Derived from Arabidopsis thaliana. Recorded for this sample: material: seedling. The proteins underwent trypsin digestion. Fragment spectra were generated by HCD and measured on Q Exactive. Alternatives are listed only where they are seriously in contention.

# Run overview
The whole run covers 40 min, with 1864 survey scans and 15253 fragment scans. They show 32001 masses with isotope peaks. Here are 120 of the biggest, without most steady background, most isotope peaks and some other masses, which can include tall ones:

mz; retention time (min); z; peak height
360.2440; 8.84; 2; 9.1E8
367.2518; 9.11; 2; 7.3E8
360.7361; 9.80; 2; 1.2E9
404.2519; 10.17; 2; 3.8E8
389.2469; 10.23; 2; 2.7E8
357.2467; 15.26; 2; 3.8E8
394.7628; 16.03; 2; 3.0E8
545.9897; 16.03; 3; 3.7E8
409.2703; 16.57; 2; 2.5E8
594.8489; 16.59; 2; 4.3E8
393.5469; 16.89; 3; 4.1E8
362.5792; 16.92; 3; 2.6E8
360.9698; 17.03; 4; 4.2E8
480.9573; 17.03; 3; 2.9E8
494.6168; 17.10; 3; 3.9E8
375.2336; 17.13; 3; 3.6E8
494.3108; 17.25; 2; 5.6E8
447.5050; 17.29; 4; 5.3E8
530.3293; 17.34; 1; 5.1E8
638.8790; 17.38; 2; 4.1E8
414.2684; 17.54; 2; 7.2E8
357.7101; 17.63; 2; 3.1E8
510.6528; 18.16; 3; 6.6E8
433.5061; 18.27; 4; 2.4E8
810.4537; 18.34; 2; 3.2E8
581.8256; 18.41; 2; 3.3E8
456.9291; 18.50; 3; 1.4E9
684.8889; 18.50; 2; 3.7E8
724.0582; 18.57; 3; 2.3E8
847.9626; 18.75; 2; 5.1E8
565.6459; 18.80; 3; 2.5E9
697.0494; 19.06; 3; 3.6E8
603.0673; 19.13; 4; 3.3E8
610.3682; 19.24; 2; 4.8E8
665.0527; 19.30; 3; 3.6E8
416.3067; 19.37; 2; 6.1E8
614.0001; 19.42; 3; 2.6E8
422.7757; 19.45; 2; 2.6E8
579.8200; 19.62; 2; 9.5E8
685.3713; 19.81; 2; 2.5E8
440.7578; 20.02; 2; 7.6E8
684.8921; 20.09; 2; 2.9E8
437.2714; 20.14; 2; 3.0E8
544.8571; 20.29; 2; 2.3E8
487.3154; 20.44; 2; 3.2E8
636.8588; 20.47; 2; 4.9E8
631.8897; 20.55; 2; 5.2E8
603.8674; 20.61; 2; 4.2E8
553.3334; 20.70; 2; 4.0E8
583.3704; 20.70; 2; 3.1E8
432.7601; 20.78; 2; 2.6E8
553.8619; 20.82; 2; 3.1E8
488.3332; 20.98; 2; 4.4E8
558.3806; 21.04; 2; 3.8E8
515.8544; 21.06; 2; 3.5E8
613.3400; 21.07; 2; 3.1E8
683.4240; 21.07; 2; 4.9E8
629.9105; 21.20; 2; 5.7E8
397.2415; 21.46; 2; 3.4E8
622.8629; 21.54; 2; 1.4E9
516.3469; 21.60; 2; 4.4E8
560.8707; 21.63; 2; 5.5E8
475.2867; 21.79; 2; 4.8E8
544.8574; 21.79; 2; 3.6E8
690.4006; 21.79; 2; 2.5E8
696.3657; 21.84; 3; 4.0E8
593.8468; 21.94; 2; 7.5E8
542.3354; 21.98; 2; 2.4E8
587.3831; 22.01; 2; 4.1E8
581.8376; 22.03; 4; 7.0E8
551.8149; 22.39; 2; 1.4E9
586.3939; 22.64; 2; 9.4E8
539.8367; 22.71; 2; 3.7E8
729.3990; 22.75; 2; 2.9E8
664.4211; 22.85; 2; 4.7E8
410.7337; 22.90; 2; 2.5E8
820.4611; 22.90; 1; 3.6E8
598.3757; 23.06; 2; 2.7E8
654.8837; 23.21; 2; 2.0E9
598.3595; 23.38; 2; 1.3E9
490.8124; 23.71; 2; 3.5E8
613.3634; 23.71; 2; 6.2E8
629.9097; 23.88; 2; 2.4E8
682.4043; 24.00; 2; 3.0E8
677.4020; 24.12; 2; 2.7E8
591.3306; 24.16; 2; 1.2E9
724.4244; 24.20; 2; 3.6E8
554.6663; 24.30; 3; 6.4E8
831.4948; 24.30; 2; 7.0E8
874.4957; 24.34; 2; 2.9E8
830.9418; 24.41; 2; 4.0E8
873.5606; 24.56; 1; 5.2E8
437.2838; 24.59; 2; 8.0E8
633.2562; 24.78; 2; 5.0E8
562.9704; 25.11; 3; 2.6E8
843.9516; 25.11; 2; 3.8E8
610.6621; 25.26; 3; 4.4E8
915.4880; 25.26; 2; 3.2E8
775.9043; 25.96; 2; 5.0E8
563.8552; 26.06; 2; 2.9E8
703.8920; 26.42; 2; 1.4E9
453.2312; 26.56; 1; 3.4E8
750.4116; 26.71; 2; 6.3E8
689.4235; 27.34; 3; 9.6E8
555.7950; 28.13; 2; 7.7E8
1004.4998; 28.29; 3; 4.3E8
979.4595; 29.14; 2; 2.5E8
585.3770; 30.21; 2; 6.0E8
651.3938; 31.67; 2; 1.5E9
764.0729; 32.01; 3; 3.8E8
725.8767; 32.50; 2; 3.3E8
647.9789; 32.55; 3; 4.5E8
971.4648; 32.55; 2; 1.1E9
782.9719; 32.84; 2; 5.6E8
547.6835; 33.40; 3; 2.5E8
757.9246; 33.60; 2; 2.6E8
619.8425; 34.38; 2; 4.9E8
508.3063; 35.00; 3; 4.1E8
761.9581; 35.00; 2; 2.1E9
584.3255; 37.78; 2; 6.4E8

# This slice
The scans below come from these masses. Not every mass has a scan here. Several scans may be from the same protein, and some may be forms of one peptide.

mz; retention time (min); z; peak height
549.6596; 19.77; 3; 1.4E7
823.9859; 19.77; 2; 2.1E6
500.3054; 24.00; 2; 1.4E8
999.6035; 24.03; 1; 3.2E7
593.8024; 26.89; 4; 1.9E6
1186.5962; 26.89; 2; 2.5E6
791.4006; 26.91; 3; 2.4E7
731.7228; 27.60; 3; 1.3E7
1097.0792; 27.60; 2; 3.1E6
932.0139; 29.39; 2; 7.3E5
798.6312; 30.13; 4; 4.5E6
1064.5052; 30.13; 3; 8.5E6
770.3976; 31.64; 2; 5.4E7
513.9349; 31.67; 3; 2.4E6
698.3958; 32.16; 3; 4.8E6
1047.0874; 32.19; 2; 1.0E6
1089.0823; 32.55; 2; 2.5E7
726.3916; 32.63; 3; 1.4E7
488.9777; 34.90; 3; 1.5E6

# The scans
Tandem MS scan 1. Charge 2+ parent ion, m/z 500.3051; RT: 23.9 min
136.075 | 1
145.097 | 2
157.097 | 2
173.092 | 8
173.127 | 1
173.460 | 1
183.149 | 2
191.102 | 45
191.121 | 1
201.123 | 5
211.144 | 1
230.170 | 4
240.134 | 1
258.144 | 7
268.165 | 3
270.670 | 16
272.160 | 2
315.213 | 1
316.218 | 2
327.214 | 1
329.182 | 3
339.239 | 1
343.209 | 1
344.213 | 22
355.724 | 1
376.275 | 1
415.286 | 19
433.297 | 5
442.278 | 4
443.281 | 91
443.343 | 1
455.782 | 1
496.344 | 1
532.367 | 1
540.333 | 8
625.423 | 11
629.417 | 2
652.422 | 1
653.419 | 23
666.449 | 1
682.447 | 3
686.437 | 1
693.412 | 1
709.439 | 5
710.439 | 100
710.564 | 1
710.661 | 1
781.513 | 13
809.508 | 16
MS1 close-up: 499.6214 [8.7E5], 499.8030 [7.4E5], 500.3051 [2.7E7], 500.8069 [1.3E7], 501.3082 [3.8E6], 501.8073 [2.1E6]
Ion assignments: {"y2": 191.102, "b1": 344.213, "b2": 443.281, "b3": 540.333, "b4": 653.419, "b5": 710.439, "b6": 809.508, "y2-H2O": 173.092, "y3-H2O": 272.160, "y4-H2O": 329.182, "b5-NH3": 693.412, "a1": 316.218, "a2": 415.286, "a4": 625.423, "a5": 682.447, "a6": 781.513, "internal-GV": 157.097, "internal-VT-CO": 173.127, "internal-PI-CO": 183.149, "internal-VT": 201.123, "internal-PI": 211.144, "internal-GVT-H2O": 240.134, "internal-GVT": 258.144, "internal-PIG": 268.165, "tag ion": 230.170}
Suggested sequence: [+229.1629]-NVPIGVTA [0.99]
Source protein: Sedoheptulose-1,7-bisphosphatase, chloroplastic (At3g55800, P46283)

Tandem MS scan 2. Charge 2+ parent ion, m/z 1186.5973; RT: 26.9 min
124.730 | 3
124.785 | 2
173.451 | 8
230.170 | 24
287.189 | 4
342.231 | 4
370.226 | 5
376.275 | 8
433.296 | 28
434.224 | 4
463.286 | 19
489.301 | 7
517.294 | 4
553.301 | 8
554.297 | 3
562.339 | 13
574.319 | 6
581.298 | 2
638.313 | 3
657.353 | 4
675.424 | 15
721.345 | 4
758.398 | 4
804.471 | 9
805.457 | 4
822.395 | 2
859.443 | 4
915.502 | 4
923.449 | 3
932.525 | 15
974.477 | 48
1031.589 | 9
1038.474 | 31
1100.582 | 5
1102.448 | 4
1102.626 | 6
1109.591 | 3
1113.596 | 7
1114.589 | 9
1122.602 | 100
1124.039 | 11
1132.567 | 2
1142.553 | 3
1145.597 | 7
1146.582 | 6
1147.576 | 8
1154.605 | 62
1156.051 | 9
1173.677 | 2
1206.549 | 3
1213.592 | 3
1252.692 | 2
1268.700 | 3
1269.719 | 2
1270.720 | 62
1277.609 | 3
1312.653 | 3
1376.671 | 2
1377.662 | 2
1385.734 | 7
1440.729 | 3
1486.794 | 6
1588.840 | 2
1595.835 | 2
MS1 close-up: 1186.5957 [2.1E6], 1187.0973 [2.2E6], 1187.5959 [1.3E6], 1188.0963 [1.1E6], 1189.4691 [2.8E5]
Ion assignments: {"y1": 376.275, "y2": 433.296, "y3": 562.339, "y4": 675.424, "y5": 804.471, "y6": 932.525, "y7": 1031.589, "y8": 1102.626, "y9": 1173.677, "y10": 1270.720, "y11": 1385.734, "y12": 1486.794, "b1": 287.189, "b2": 434.224, "b3": 581.298, "b4": 638.313, "y6-NH3": 915.502, "y10-H2O": 1252.692, "y14-NH3²⁺": 859.443, "b2-CH4SO": 370.226, "b3-CH4SO": 517.294, "b4-CH4SO": 574.319, "b6-CH4SO": 822.395, "b7-CH4SO": 923.449, "b8-CH4SO": 1038.474, "b11-CH4SO": 1277.609, "b12-CH4SO": 1376.671, "a3": 553.301, "tag ion": 230.170}
Suggested sequence: [+229.1629]-GM[+15.9949]FGM[+15.9949]TTDPAAVQELEGK[+229.1629] [0.99]
Source protein: Glutathione S-transferase F8, chloroplastic (GSTF8, Q96266)

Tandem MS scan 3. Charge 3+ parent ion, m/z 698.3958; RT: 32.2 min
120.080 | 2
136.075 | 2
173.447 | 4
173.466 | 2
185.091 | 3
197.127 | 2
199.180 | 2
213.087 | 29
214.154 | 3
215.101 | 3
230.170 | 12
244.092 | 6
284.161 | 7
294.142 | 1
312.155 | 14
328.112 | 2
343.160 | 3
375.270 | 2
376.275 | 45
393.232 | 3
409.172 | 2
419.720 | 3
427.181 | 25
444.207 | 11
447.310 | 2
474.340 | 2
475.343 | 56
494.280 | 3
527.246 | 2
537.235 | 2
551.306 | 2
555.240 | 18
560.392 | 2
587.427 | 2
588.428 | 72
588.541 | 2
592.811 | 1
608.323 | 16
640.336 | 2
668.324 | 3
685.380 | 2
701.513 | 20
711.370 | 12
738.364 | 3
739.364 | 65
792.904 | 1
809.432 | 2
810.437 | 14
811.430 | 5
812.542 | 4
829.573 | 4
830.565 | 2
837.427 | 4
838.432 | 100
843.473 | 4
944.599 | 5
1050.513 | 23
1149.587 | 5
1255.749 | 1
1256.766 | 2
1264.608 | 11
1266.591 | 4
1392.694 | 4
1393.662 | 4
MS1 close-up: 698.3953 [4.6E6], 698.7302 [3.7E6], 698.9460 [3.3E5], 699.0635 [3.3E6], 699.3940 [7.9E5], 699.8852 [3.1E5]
Ion assignments: {"y1": 376.275, "y2": 475.343, "y3": 588.428, "y4": 701.513, "y5": 829.573, "y6": 944.599, "y9": 1255.749, "b1": 393.232, "b2": 494.280, "b3": 551.306, "b4": 608.323, "b5": 739.364, "b6": 838.432, "b8": 1050.513, "b9": 1149.587, "b10": 1264.608, "y5-NH3": 812.542, "a5": 711.370, "a6": 810.437, "internal-PD-CO": 185.091, "internal-VP": 197.127, "internal-PD": 213.087, "internal-DV": 215.101, "internal-N[+0.9840]Q": 244.092, "internal-VPD": 312.155, "internal-VN[+0.9840]Q": 343.160, "internal-PDVN[+0.9840]": 427.181, "internal-PDVN[+0.9840]Q": 555.240, "internal-PDVN[+0.9840]QI": 668.324, "imm. Y": 136.075, "tag ion": 230.170}
Suggested sequence: [+229.1629]-YTGGMVPDVN[+0.9840]QIIVK[+229.1629] [0.99]
Source protein: Sedoheptulose-1,7-bisphosphatase, chloroplastic (At3g55800, P46283)

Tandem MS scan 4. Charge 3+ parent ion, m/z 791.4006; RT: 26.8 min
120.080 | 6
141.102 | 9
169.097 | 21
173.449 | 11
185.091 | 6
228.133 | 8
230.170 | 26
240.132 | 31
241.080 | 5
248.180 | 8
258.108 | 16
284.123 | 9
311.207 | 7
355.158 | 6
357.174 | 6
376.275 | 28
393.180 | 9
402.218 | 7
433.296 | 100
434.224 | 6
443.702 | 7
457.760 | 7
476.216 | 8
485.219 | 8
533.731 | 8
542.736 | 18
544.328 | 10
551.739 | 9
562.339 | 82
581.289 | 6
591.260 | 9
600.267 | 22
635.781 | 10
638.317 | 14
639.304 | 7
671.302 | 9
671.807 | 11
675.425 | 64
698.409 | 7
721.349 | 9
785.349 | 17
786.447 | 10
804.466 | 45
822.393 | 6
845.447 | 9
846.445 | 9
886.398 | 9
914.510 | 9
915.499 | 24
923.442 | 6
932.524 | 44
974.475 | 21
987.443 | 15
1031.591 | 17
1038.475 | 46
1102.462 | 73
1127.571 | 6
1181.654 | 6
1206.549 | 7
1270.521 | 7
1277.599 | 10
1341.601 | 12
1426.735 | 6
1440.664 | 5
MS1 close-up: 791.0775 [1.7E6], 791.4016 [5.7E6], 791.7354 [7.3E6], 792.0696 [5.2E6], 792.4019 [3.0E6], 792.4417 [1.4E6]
Same neutral mass as scan 2, in a different charge state and at about the same time. Shared peaks include scan 2's b4, y1, y2, y3, y4, y5, y6 and y7.
Ion assignments: {"y1": 376.275, "y2": 433.296, "y3": 562.339, "y4": 675.425, "y5": 804.466, "y6": 932.524, "y7": 1031.591, "b2": 434.224, "b3": 581.289, "b4": 638.317, "b5": 785.349, "b6": 886.398, "b7": 987.443, "b8": 1102.462, "b11": 1341.601, "b12": 1440.664, "y3-H2O": 544.328, "y5-H2O": 786.447, "y6-H2O": 914.510, "y6-NH3": 915.499, "y6-H2O²⁺": 457.760, "b5-CH4SO": 721.349, "b7-CH4SO": 923.442, "b8-CH4SO": 1038.475, "b11-CH4SO": 1277.599, "internal-PA-CO": 141.102, "internal-PA": 169.097, "internal-VQ": 228.133, "internal-PAA": 240.132, "internal-QE": 258.108, "internal-DPA": 284.123, "internal-DPAA": 355.158, "internal-VQE": 357.174, "imm. F": 120.080, "tag ion": 230.170}
Suggested sequence: [+229.1629]-GM[+15.9949]FGM[+15.9949]TTDPAAVQELEGK[+229.1629] [0.99]
Source protein: Glutathione S-transferase F8, chloroplastic (GSTF8, Q96266)

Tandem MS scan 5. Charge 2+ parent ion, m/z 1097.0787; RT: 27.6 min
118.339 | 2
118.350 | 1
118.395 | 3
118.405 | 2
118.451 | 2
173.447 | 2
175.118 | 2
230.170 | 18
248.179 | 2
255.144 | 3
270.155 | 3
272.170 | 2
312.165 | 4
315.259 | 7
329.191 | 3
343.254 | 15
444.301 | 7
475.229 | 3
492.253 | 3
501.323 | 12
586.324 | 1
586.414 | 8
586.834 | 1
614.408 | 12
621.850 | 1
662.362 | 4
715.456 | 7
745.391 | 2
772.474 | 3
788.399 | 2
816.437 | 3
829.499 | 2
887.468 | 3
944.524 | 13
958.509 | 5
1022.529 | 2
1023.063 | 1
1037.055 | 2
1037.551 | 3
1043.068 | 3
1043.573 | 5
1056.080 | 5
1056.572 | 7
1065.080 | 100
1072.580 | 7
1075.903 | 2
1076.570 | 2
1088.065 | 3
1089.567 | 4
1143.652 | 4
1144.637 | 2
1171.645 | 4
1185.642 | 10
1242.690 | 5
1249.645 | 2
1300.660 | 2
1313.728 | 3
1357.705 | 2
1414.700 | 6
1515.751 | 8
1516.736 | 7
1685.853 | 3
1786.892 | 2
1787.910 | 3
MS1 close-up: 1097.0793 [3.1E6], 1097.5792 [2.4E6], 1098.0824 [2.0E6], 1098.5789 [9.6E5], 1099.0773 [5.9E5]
Ion assignments: {"y1": 175.118, "y2": 272.170, "y3": 329.191, "y4": 492.253, "y6": 662.362, "y12": 1249.645, "b1": 343.254, "b2": 444.301, "b3": 501.323, "b4": 614.408, "b5": 715.456, "b6": 772.474, "b7": 829.499, "b8": 944.524, "b9": 1072.580, "b10": 1171.645, "b11": 1242.690, "b12": 1313.728, "y2-NH3": 255.144, "y3-NH3": 312.165, "y4-NH3": 475.229, "y8-CH4SO": 816.437, "y9-CH4SO": 887.468, "y10-CH4SO": 958.509, "y12-CH4SO": 1185.642, "y13-CH4SO": 1300.660, "y15-CH4SO": 1414.700, "y16-CH4SO": 1515.751, "y18-CH4SO": 1685.853, "a1": 315.259, "a4": 586.414, "a10": 1143.652, "parent-CH4SO²⁺": 1065.080, "parent-H2O²⁺": 1088.065, "tag ion": 230.170}
Suggested sequence: [+229.1629]-LTGITGGDQVAAAM[+15.9949]GIYGPR [0.99]
Source protein: Sedoheptulose-1,7-bisphosphatase, chloroplastic (At3g55800, P46283)

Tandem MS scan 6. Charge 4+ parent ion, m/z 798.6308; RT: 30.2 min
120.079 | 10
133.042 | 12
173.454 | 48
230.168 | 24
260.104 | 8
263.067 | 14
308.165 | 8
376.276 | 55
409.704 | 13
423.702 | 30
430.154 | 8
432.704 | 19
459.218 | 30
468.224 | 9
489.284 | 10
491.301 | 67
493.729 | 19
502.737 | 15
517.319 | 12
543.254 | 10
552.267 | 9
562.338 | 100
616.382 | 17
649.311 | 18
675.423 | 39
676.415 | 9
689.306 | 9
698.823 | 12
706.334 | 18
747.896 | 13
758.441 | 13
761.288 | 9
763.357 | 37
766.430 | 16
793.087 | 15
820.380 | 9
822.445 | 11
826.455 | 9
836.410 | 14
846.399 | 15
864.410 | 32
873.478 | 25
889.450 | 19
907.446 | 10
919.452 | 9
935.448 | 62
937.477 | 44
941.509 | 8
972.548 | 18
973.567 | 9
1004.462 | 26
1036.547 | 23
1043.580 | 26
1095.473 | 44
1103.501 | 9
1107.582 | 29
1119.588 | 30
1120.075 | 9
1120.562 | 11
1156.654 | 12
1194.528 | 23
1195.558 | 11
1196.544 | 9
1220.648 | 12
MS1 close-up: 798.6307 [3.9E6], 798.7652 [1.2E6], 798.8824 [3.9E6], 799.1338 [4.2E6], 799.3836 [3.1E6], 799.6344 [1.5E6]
Ion assignments: {"y1": 376.276, "y2": 491.301, "y3": 562.338, "y4": 675.423, "y5": 822.445, "y6": 937.477, "y7": 1036.547, "y8": 1107.582, "y9": 1220.648, "b3": 489.284, "b4": 649.311, "b5": 706.334, "b6": 763.357, "b7": 864.410, "b8": 935.448, "b9": 1095.473, "b10": 1194.528, "y6-CH4SO": 873.478, "y7-CH4SO": 972.548, "b7-H2O": 846.399, "a7": 836.410, "a8": 907.446, "internal-C[+57.0215]V": 260.104, "internal-DM[+15.9949]": 263.067, "internal-GDEQ": 430.154, "imm. F": 120.079, "imm. C(cam)": 133.042, "tag ion": 230.168}
Suggested sequence: [+229.1629]-TASC[+57.0215]GGTAC[+57.0215]VNSFGDEQLAVDM[+15.9949]LADK[+229.1629] [0.99]
Source protein: Sedoheptulose-1,7-bisphosphatase, chloroplastic (At3g55800, P46283)

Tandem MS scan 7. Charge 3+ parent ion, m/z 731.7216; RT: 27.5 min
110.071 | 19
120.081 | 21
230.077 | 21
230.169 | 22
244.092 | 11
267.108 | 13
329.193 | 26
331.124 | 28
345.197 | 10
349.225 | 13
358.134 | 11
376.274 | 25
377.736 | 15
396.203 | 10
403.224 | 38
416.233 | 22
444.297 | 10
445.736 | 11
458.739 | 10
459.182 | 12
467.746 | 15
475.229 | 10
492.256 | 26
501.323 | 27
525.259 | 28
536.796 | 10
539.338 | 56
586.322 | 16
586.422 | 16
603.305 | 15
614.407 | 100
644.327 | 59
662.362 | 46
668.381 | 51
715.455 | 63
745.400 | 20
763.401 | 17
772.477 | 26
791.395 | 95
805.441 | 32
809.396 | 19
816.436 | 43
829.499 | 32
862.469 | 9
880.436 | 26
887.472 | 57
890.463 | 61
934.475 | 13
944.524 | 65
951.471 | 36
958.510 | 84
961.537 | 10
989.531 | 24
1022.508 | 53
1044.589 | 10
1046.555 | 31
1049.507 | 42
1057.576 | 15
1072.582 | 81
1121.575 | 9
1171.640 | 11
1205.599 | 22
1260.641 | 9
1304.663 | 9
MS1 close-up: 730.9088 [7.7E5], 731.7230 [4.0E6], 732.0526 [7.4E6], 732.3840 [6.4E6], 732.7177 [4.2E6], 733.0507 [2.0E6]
Same neutral mass as scan 5, at another charge and at about the same time. Recurring here: scan 5's b5, b6, b7, b8, b9, y3, y4 and y6.
Ion assignments: {"y3": 329.193, "y4": 492.256, "y6": 662.362, "y7": 809.396, "y8": 880.436, "y9": 951.471, "y10": 1022.508, "y11": 1121.575, "b2": 444.297, "b3": 501.323, "b4": 614.407, "b5": 715.455, "b6": 772.477, "b7": 829.499, "b8": 944.524, "b9": 1072.582, "y4-NH3": 475.229, "y7-CH4SO": 745.400, "y8-CH4SO": 816.436, "y9-CH4SO": 887.472, "y10-CH4SO": 958.510, "y11-CH4SO": 1057.576, "a9": 1044.589, "internal-GGD": 230.077, "internal-TGGD": 331.124, "internal-GGDQ": 358.134, "tag ion": 230.169}
Suggested sequence: [+229.1629]-LTGITGGDQVAAAM[+15.9949]GIYGPR [0.99]
Source protein: Sedoheptulose-1,7-bisphosphatase, chloroplastic (At3g55800, P46283)

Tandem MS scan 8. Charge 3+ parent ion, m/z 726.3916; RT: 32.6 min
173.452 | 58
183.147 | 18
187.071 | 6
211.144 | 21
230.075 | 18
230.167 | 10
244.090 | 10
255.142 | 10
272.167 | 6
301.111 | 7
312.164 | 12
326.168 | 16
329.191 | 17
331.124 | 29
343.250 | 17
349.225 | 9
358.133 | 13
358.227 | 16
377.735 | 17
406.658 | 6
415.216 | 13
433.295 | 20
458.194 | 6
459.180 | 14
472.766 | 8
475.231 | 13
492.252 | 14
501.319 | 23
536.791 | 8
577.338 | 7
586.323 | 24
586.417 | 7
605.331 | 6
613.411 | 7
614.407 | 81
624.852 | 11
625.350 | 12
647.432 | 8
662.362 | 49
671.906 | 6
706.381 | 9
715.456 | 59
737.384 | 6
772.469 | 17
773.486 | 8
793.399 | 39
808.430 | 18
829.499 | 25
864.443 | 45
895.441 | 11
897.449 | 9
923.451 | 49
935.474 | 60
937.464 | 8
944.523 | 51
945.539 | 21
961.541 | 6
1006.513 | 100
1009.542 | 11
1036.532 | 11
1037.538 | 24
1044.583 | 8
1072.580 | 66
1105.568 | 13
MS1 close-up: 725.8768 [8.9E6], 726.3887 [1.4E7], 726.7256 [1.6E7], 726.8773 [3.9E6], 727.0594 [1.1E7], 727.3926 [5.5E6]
Compared with scan 5, the neutral mass is about 15.99 Da lighter. Recurring here: that scan's b6, b7, b8, b9, y2, y3, y4 and y6.
Ion assignments: {"y2": 272.167, "y3": 329.191, "y4": 492.252, "y5": 605.331, "y6": 662.362, "y7": 793.399, "y8": 864.443, "y9": 935.474, "y10": 1006.513, "y11": 1105.568, "b1": 343.250, "b3": 501.319, "b4": 614.407, "b5": 715.456, "b6": 772.469, "b7": 829.499, "b8": 944.523, "b9": 1072.580, "y2-NH3": 255.142, "y3-NH3": 312.164, "y4-NH3": 475.231, "a9": 1044.583, "internal-GGD": 230.075, "internal-DQ": 244.090, "internal-GDQ": 301.111, "internal-TGGD": 331.124, "internal-GGDQ": 358.133, "tag ion": 230.167}
Suggested sequence: [+229.1629]-LTGITGGDQVAAAMGIYGPR [0.99]
Source protein: Sedoheptulose-1,7-bisphosphatase, chloroplastic (At3g55800, P46283)
Likely interfering peptide: [+229.1629]-IYAC[+57.0215]GELPLDA, 2+, precursor 725.88. Ions: y4 415.216, b4 737.384, b6 923.451, b7 1036.532

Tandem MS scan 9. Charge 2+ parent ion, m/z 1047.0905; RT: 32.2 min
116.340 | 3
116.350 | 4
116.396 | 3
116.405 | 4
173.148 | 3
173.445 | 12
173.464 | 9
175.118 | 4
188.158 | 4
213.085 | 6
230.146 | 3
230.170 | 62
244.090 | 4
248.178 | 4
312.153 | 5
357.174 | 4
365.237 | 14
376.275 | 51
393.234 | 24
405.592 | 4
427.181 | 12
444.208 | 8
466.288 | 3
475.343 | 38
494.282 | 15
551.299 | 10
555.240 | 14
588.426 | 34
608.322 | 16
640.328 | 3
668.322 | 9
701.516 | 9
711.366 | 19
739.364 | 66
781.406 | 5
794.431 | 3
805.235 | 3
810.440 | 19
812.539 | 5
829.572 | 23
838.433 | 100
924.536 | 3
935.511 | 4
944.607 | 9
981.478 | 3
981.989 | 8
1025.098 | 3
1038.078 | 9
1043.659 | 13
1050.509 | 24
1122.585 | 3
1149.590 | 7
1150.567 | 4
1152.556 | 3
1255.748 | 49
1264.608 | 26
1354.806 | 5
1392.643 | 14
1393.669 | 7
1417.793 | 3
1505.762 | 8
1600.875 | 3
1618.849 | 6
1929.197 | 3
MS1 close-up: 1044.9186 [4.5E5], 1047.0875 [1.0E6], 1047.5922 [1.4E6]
Same neutral mass as scan 3, in a different charge state and at about the same time. Shared peaks include scan 3's b10, y1, y2, y3, y4, y5, y6 and y9.
Ion assignments: {"y1": 376.275, "y2": 475.343, "y3": 588.426, "y4": 701.516, "y5": 829.572, "y6": 944.607, "y7": 1043.659, "y9": 1255.748, "y10": 1354.806, "b1": 393.234, "b2": 494.282, "b3": 551.299, "b4": 608.322, "b5": 739.364, "b6": 838.433, "b8": 1050.509, "b9": 1149.590, "b10": 1264.608, "b12": 1505.762, "b13": 1618.849, "y5-NH3": 812.539, "a1": 365.237, "a2": 466.288, "a5": 711.366, "a6": 810.440, "parent-H2O²⁺": 1038.078, "internal-PD": 213.085, "internal-N[+0.9840]Q": 244.090, "internal-VPD": 312.153, "internal-N[+0.9840]QI": 357.174, "internal-PDVN[+0.9840]": 427.181, "internal-PDVN[+0.9840]Q": 555.240, "internal-PDVN[+0.9840]QI": 668.322, "tag ion": 230.170}
Suggested sequence: [+229.1629]-YTGGMVPDVN[+0.9840]QIIVK[+229.1629] [0.99]
Source protein: Sedoheptulose-1,7-bisphosphatase, chloroplastic (At3g55800, P46283)

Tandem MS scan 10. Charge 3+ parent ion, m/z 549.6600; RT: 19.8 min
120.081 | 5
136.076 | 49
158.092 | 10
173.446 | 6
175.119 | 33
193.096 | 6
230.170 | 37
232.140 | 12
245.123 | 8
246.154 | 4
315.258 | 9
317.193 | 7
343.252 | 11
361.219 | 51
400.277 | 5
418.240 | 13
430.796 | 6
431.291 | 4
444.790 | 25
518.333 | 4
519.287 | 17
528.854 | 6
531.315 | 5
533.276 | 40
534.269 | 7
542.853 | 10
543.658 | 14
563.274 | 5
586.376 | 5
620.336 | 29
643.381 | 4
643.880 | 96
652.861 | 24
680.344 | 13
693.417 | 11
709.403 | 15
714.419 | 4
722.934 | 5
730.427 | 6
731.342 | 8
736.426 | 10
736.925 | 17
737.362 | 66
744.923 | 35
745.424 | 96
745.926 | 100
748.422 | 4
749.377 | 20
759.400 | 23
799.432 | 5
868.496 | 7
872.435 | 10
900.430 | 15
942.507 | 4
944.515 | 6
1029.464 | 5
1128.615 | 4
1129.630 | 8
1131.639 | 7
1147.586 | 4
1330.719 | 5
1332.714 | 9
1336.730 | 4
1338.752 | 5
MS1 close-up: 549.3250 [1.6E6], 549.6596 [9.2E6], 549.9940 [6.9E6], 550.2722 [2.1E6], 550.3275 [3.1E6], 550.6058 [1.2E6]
Ion assignments: {"y1": 175.119, "y3": 361.219, "y5": 563.274, "y7": 759.400, "y10²⁺": 652.861, "b1": 343.252, "b2": 400.277, "b3": 531.315, "b4²⁺": 444.790, "b6²⁺": 542.853, "b7²⁺": 586.376, "b8²⁺": 643.880, "b9²⁺": 693.417, "b10²⁺": 736.925, "y1-NH3": 158.092, "y2-NH3": 245.123, "a1": 315.258, "parent-H2O³⁺": 543.658, "internal-GMK[+229.1629]P": 643.381, "tag ion": 230.170}
Suggested sequence: [+229.1629]-LGMK[+229.1629]PVSDVSR [0.99]
Source protein: Nascent polypeptide-associated complex subunit alpha-like protein 5 (At1g33040, Q8LGC6)

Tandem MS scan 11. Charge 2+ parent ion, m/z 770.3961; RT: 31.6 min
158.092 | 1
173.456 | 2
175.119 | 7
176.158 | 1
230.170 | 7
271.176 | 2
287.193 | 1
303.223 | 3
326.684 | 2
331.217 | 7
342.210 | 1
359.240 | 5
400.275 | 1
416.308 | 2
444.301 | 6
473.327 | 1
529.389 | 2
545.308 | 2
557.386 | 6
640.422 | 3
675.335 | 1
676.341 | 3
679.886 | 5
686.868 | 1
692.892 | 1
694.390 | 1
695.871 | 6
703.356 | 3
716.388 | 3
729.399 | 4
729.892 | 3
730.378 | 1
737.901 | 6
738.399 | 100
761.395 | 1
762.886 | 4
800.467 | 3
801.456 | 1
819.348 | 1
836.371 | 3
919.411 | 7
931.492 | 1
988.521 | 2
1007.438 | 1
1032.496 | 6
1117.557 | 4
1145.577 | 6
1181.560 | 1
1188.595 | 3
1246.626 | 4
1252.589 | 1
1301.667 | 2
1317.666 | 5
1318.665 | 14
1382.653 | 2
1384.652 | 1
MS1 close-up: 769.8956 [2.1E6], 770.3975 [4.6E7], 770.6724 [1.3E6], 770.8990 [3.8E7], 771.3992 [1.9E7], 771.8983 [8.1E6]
Ion assignments: {"y1": 175.119, "y3": 359.240, "y5": 545.308, "y6": 676.341, "y7": 836.371, "b1": 331.217, "b2": 444.301, "b3": 557.386, "b8": 1181.560, "b9": 1252.589, "y1-NH3": 158.092, "y2-NH3": 271.176, "y3-NH3": 342.210, "y7-NH3": 819.348, "y8-CH4SO": 919.411, "y9-CH4SO": 1032.496, "y10-CH4SO": 1145.577, "b4-CH4SO": 640.422, "b6-CH4SO": 931.492, "b7-CH4SO": 988.521, "b8-CH4SO": 1117.557, "b9-CH4SO": 1188.595, "a1": 303.223, "a2": 416.308, "a3": 529.389, "parent-CH4SO²⁺": 738.399, "parent-H2O²⁺": 761.395, "tag ion": 230.170}
Suggested sequence: [+229.1629]-TLLM[+15.9949]C[+57.0215]MGEALR [0.99]
Source protein: Sedoheptulose-1,7-bisphosphatase, chloroplastic (At3g55800, P46283)

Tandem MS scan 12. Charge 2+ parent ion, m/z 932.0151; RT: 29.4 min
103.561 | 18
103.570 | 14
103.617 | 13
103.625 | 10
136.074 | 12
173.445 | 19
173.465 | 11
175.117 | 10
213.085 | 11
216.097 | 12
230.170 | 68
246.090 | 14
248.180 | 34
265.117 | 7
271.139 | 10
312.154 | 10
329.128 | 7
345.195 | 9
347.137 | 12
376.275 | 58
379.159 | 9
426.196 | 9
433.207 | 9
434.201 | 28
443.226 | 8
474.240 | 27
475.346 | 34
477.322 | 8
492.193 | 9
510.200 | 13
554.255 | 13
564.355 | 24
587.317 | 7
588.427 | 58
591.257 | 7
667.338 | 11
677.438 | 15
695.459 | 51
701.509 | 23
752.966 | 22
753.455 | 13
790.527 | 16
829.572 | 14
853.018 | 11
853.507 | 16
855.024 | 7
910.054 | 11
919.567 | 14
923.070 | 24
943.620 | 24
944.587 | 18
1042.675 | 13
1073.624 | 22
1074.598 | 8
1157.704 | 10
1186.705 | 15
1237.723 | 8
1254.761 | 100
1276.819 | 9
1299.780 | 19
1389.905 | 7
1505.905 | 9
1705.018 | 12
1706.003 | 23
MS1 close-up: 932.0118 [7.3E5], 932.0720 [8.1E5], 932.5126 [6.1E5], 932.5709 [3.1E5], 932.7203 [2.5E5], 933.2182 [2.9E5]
Against scan 3, this peptide measures about 230.15 Da lighter. The peaks in common include that scan's y1, y2, y3, y4 and y5.
Ion assignments: {"y1": 376.275, "y2": 475.346, "y3": 588.427, "y4": 701.509, "y5": 829.572, "y6": 943.620, "y7": 1042.675, "y8": 1157.704, "y9": 1254.761, "b2": 265.117, "b4": 379.159, "b5": 510.200, "y9-NH3": 1237.723, "b5-H2O": 492.193, "b6-H2O": 591.257, "internal-TGG": 216.097, "internal-GGM": 246.090, "internal-VPD": 312.154, "internal-TGGM": 347.137, "internal-PDVN": 426.196, "internal-PDVNQ": 554.255, "internal-PDVNQI": 667.338, "imm. Y": 136.074, "tag ion": 230.170}
Suggested sequence: YTGGMVPDVNQIIVK[+229.1629] [0.99]
Source protein: Sedoheptulose-1,7-bisphosphatase, chloroplastic (At3g55800, P46283)

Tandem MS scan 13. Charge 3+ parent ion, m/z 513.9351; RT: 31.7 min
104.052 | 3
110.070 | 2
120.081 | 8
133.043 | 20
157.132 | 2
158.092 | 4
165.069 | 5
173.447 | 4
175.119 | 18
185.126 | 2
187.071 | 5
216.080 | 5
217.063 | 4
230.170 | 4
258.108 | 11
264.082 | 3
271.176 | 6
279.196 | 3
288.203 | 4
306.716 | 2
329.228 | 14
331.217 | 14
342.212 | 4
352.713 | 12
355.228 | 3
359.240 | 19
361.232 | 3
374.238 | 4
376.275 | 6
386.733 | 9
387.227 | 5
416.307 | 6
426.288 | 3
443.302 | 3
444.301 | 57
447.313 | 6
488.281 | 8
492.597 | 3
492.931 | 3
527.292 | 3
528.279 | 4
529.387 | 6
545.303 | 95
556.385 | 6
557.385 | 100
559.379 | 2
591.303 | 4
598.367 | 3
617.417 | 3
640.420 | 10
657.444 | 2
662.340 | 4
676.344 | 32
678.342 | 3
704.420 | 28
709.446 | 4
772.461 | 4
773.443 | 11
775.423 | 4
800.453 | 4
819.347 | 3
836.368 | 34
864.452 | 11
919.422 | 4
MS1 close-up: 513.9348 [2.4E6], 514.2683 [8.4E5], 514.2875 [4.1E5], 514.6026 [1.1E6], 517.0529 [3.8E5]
Same neutral mass as scan 11, at another charge and at about the same time. The peaks in common include that scan's b1, b2, b3, y1, y3, y5, y6 and y7.
Ion assignments: {"y1": 175.119, "y2": 288.203, "y3": 359.240, "y4": 488.281, "y5": 545.303, "y6": 676.344, "y7": 836.368, "b1": 331.217, "b2": 444.301, "b3": 557.385, "b4": 704.420, "b5": 864.452, "y1-NH3": 158.092, "y2-NH3": 271.176, "y3-NH3": 342.212, "y5-H2O": 527.292, "y5-NH3": 528.279, "y7-NH3": 819.347, "b2-H2O": 426.288, "b4-CH4SO": 640.420, "b5-CH4SO": 800.453, "a2": 416.307, "a3": 529.387, "parent-CH4SO³⁺": 492.597, "internal-AL-CO": 157.132, "internal-AL": 185.126, "internal-GE": 187.071, "internal-GEA": 258.108, "imm. M": 104.052, "imm. C(cam)": 133.043, "tag ion": 230.170, "parent-CH4SO³⁺ M+1": 492.931}
Suggested sequence: [+229.1629]-TLLM[+15.9949]C[+57.0215]MGEALR [0.99]
Source protein: Sedoheptulose-1,7-bisphosphatase, chloroplastic (At3g55800, P46283)

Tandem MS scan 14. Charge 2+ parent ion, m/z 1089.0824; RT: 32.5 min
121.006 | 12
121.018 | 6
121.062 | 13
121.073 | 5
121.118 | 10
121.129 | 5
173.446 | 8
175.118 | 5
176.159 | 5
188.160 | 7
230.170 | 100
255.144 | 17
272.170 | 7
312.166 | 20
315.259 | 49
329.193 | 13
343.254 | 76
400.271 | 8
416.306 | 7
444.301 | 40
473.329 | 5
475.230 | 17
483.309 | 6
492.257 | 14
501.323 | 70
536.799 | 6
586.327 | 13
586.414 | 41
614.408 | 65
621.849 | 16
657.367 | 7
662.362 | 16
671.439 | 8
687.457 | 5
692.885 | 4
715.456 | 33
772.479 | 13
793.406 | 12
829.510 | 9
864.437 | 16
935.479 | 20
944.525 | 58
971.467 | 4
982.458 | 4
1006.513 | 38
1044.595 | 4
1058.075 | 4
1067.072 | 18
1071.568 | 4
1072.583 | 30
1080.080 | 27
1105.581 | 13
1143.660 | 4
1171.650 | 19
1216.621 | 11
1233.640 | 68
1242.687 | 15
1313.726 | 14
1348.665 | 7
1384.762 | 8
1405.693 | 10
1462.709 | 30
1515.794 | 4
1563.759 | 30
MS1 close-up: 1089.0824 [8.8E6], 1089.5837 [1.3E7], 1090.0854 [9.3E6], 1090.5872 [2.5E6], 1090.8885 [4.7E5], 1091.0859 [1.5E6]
The same neutral mass as scan 8, in a different charge state and at about the same time. The peaks in common include scan 8's y3, y4, y6, y7, y8, y9, y10 and y11.
Ion assignments: {"y1": 175.118, "y2": 272.170, "y3": 329.193, "y4": 492.257, "y6": 662.362, "y7": 793.406, "y8": 864.437, "y9": 935.479, "y10": 1006.513, "y11": 1105.581, "y12": 1233.640, "y13": 1348.665, "y14": 1405.693, "y15": 1462.709, "y16": 1563.759, "b1": 343.254, "b2": 444.301, "b3": 501.323, "b4": 614.408, "b5": 715.456, "b6": 772.479, "b8": 944.525, "b9": 1072.583, "b10": 1171.650, "b11": 1242.687, "b12": 1313.726, "b13": 1384.762, "b14": 1515.794, "y2-NH3": 255.144, "y3-NH3": 312.166, "y4-NH3": 475.230, "y12-NH3": 1216.621, "b3-H2O": 483.309, "a1": 315.259, "a2": 416.306, "a3": 473.329, "a4": 586.414, "a5": 687.457, "a9": 1044.595, "a10": 1143.660, "parent-H2O²⁺": 1080.080, "tag ion": 230.170}
Suggested sequence: [+229.1629]-LTGITGGDQVAAAMGIYGPR [0.99]
Source protein: Sedoheptulose-1,7-bisphosphatase, chloroplastic (At3g55800, P46283)

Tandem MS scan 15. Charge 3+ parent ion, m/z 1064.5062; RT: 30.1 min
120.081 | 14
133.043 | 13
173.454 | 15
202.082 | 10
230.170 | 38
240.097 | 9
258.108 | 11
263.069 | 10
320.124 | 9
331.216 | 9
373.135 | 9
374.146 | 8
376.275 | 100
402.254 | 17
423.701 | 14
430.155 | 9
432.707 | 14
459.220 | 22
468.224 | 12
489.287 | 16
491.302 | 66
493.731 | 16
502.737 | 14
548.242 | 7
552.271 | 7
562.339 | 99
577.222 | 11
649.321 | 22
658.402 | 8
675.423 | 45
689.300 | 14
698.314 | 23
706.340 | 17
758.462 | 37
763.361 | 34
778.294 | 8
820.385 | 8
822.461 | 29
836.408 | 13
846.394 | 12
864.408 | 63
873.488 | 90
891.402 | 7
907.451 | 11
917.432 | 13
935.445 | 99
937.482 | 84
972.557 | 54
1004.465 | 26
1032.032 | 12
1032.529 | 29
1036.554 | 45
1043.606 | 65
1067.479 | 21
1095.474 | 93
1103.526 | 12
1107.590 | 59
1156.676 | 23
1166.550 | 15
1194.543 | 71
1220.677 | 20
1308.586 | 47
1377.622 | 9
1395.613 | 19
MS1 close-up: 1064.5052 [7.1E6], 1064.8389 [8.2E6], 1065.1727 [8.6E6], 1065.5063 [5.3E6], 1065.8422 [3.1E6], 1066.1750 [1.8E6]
The same neutral mass as scan 6, in a different charge state and at about the same time. Recurring here: that scan's y1, y2, y3, y4, y5, y6, y7 and y8.
Ion assignments: {"y1": 376.275, "y2": 491.302, "y3": 562.339, "y4": 675.423, "y5": 822.461, "y6": 937.482, "y7": 1036.554, "y8": 1107.590, "y9": 1220.677, "b1": 331.216, "b2": 402.254, "b3": 489.287, "b4": 649.321, "b5": 706.340, "b6": 763.361, "b7": 864.408, "b8": 935.445, "b9": 1095.474, "b10": 1194.543, "b11": 1308.586, "b12": 1395.613, "y4-NH3": 658.402, "y5-CH4SO": 758.462, "y6-CH4SO": 873.488, "y7-CH4SO": 972.557, "y9-CH4SO": 1156.676, "b7-H2O": 846.394, "b8-H2O": 917.432, "a7": 836.408, "a8": 907.451, "a9": 1067.479, "a10": 1166.550, "internal-NS": 202.082, "internal-EQ-H2O": 240.097, "internal-EQ": 258.108, "internal-DM[+15.9949]": 263.069, "internal-FGD": 320.124, "internal-DEQ": 373.135, "internal-C[+57.0215]VN": 374.146, "internal-GDEQ": 430.155, "imm. F": 120.081, "imm. C(cam)": 133.043, "tag ion": 230.170}
Suggested sequence: [+229.1629]-TASC[+57.0215]GGTAC[+57.0215]VNSFGDEQLAVDM[+15.9949]LADK[+229.1629] [0.99]
Source protein: Sedoheptulose-1,7-bisphosphatase, chloroplastic (At3g55800, P46283)

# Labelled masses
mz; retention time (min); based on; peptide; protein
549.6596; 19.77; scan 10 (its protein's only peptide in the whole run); [+229.1629]-LGMK[+229.1629]PVSDVSR; At1g33040 (rests on one peptide)
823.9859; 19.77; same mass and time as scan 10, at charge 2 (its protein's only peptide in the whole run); [+229.1629]-LGMK[+229.1629]PVSDVSR; At1g33040 (rests on one peptide)
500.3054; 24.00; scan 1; [+229.1629]-NVPIGVTA; At3g55800
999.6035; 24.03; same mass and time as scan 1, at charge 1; [+229.1629]-NVPIGVTA; At3g55800
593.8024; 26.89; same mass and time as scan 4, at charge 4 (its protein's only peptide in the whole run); [+229.1629]-GM[+15.9949]FGM[+15.9949]TTDPAAVQELEGK[+229.1629]; GSTF8 (rests on one peptide)
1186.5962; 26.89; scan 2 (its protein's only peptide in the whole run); [+229.1629]-GM[+15.9949]FGM[+15.9949]TTDPAAVQELEGK[+229.1629]; GSTF8 (rests on one peptide)
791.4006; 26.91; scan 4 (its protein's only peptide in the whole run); [+229.1629]-GM[+15.9949]FGM[+15.9949]TTDPAAVQELEGK[+229.1629]; GSTF8 (rests on one peptide)
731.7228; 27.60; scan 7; [+229.1629]-LTGITGGDQVAAAM[+15.9949]GIYGPR; At3g55800
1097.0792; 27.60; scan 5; [+229.1629]-LTGITGGDQVAAAM[+15.9949]GIYGPR; At3g55800
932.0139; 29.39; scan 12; YTGGMVPDVNQIIVK[+229.1629]; At3g55800
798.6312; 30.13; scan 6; [+229.1629]-TASC[+57.0215]GGTAC[+57.0215]VNSFGDEQLAVDM[+15.9949]LADK[+229.1629]; At3g55800
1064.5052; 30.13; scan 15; [+229.1629]-TASC[+57.0215]GGTAC[+57.0215]VNSFGDEQLAVDM[+15.9949]LADK[+229.1629]; At3g55800
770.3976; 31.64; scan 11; [+229.1629]-TLLM[+15.9949]C[+57.0215]MGEALR; At3g55800
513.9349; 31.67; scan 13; [+229.1629]-TLLM[+15.9949]C[+57.0215]MGEALR; At3g55800
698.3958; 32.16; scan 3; [+229.1629]-YTGGMVPDVN[+0.9840]QIIVK[+229.1629]; At3g55800
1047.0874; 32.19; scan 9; [+229.1629]-YTGGMVPDVN[+0.9840]QIIVK[+229.1629]; At3g55800
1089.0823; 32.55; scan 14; [+229.1629]-LTGITGGDQVAAAMGIYGPR; At3g55800
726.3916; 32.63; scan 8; [+229.1629]-LTGITGGDQVAAAMGIYGPR; At3g55800
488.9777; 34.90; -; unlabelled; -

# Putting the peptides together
- Scans 1, 3, 5, 6, 7, 8, 9, 11, 12, 13, 14 and 15: 5 peptides of Sedoheptulose-1,7-bisphosphatase, chloroplastic (At3g55800, P46283). These scans cover residues 95-105, 113-138, 203-222, 291-305 and 386-393 of its 393 residues.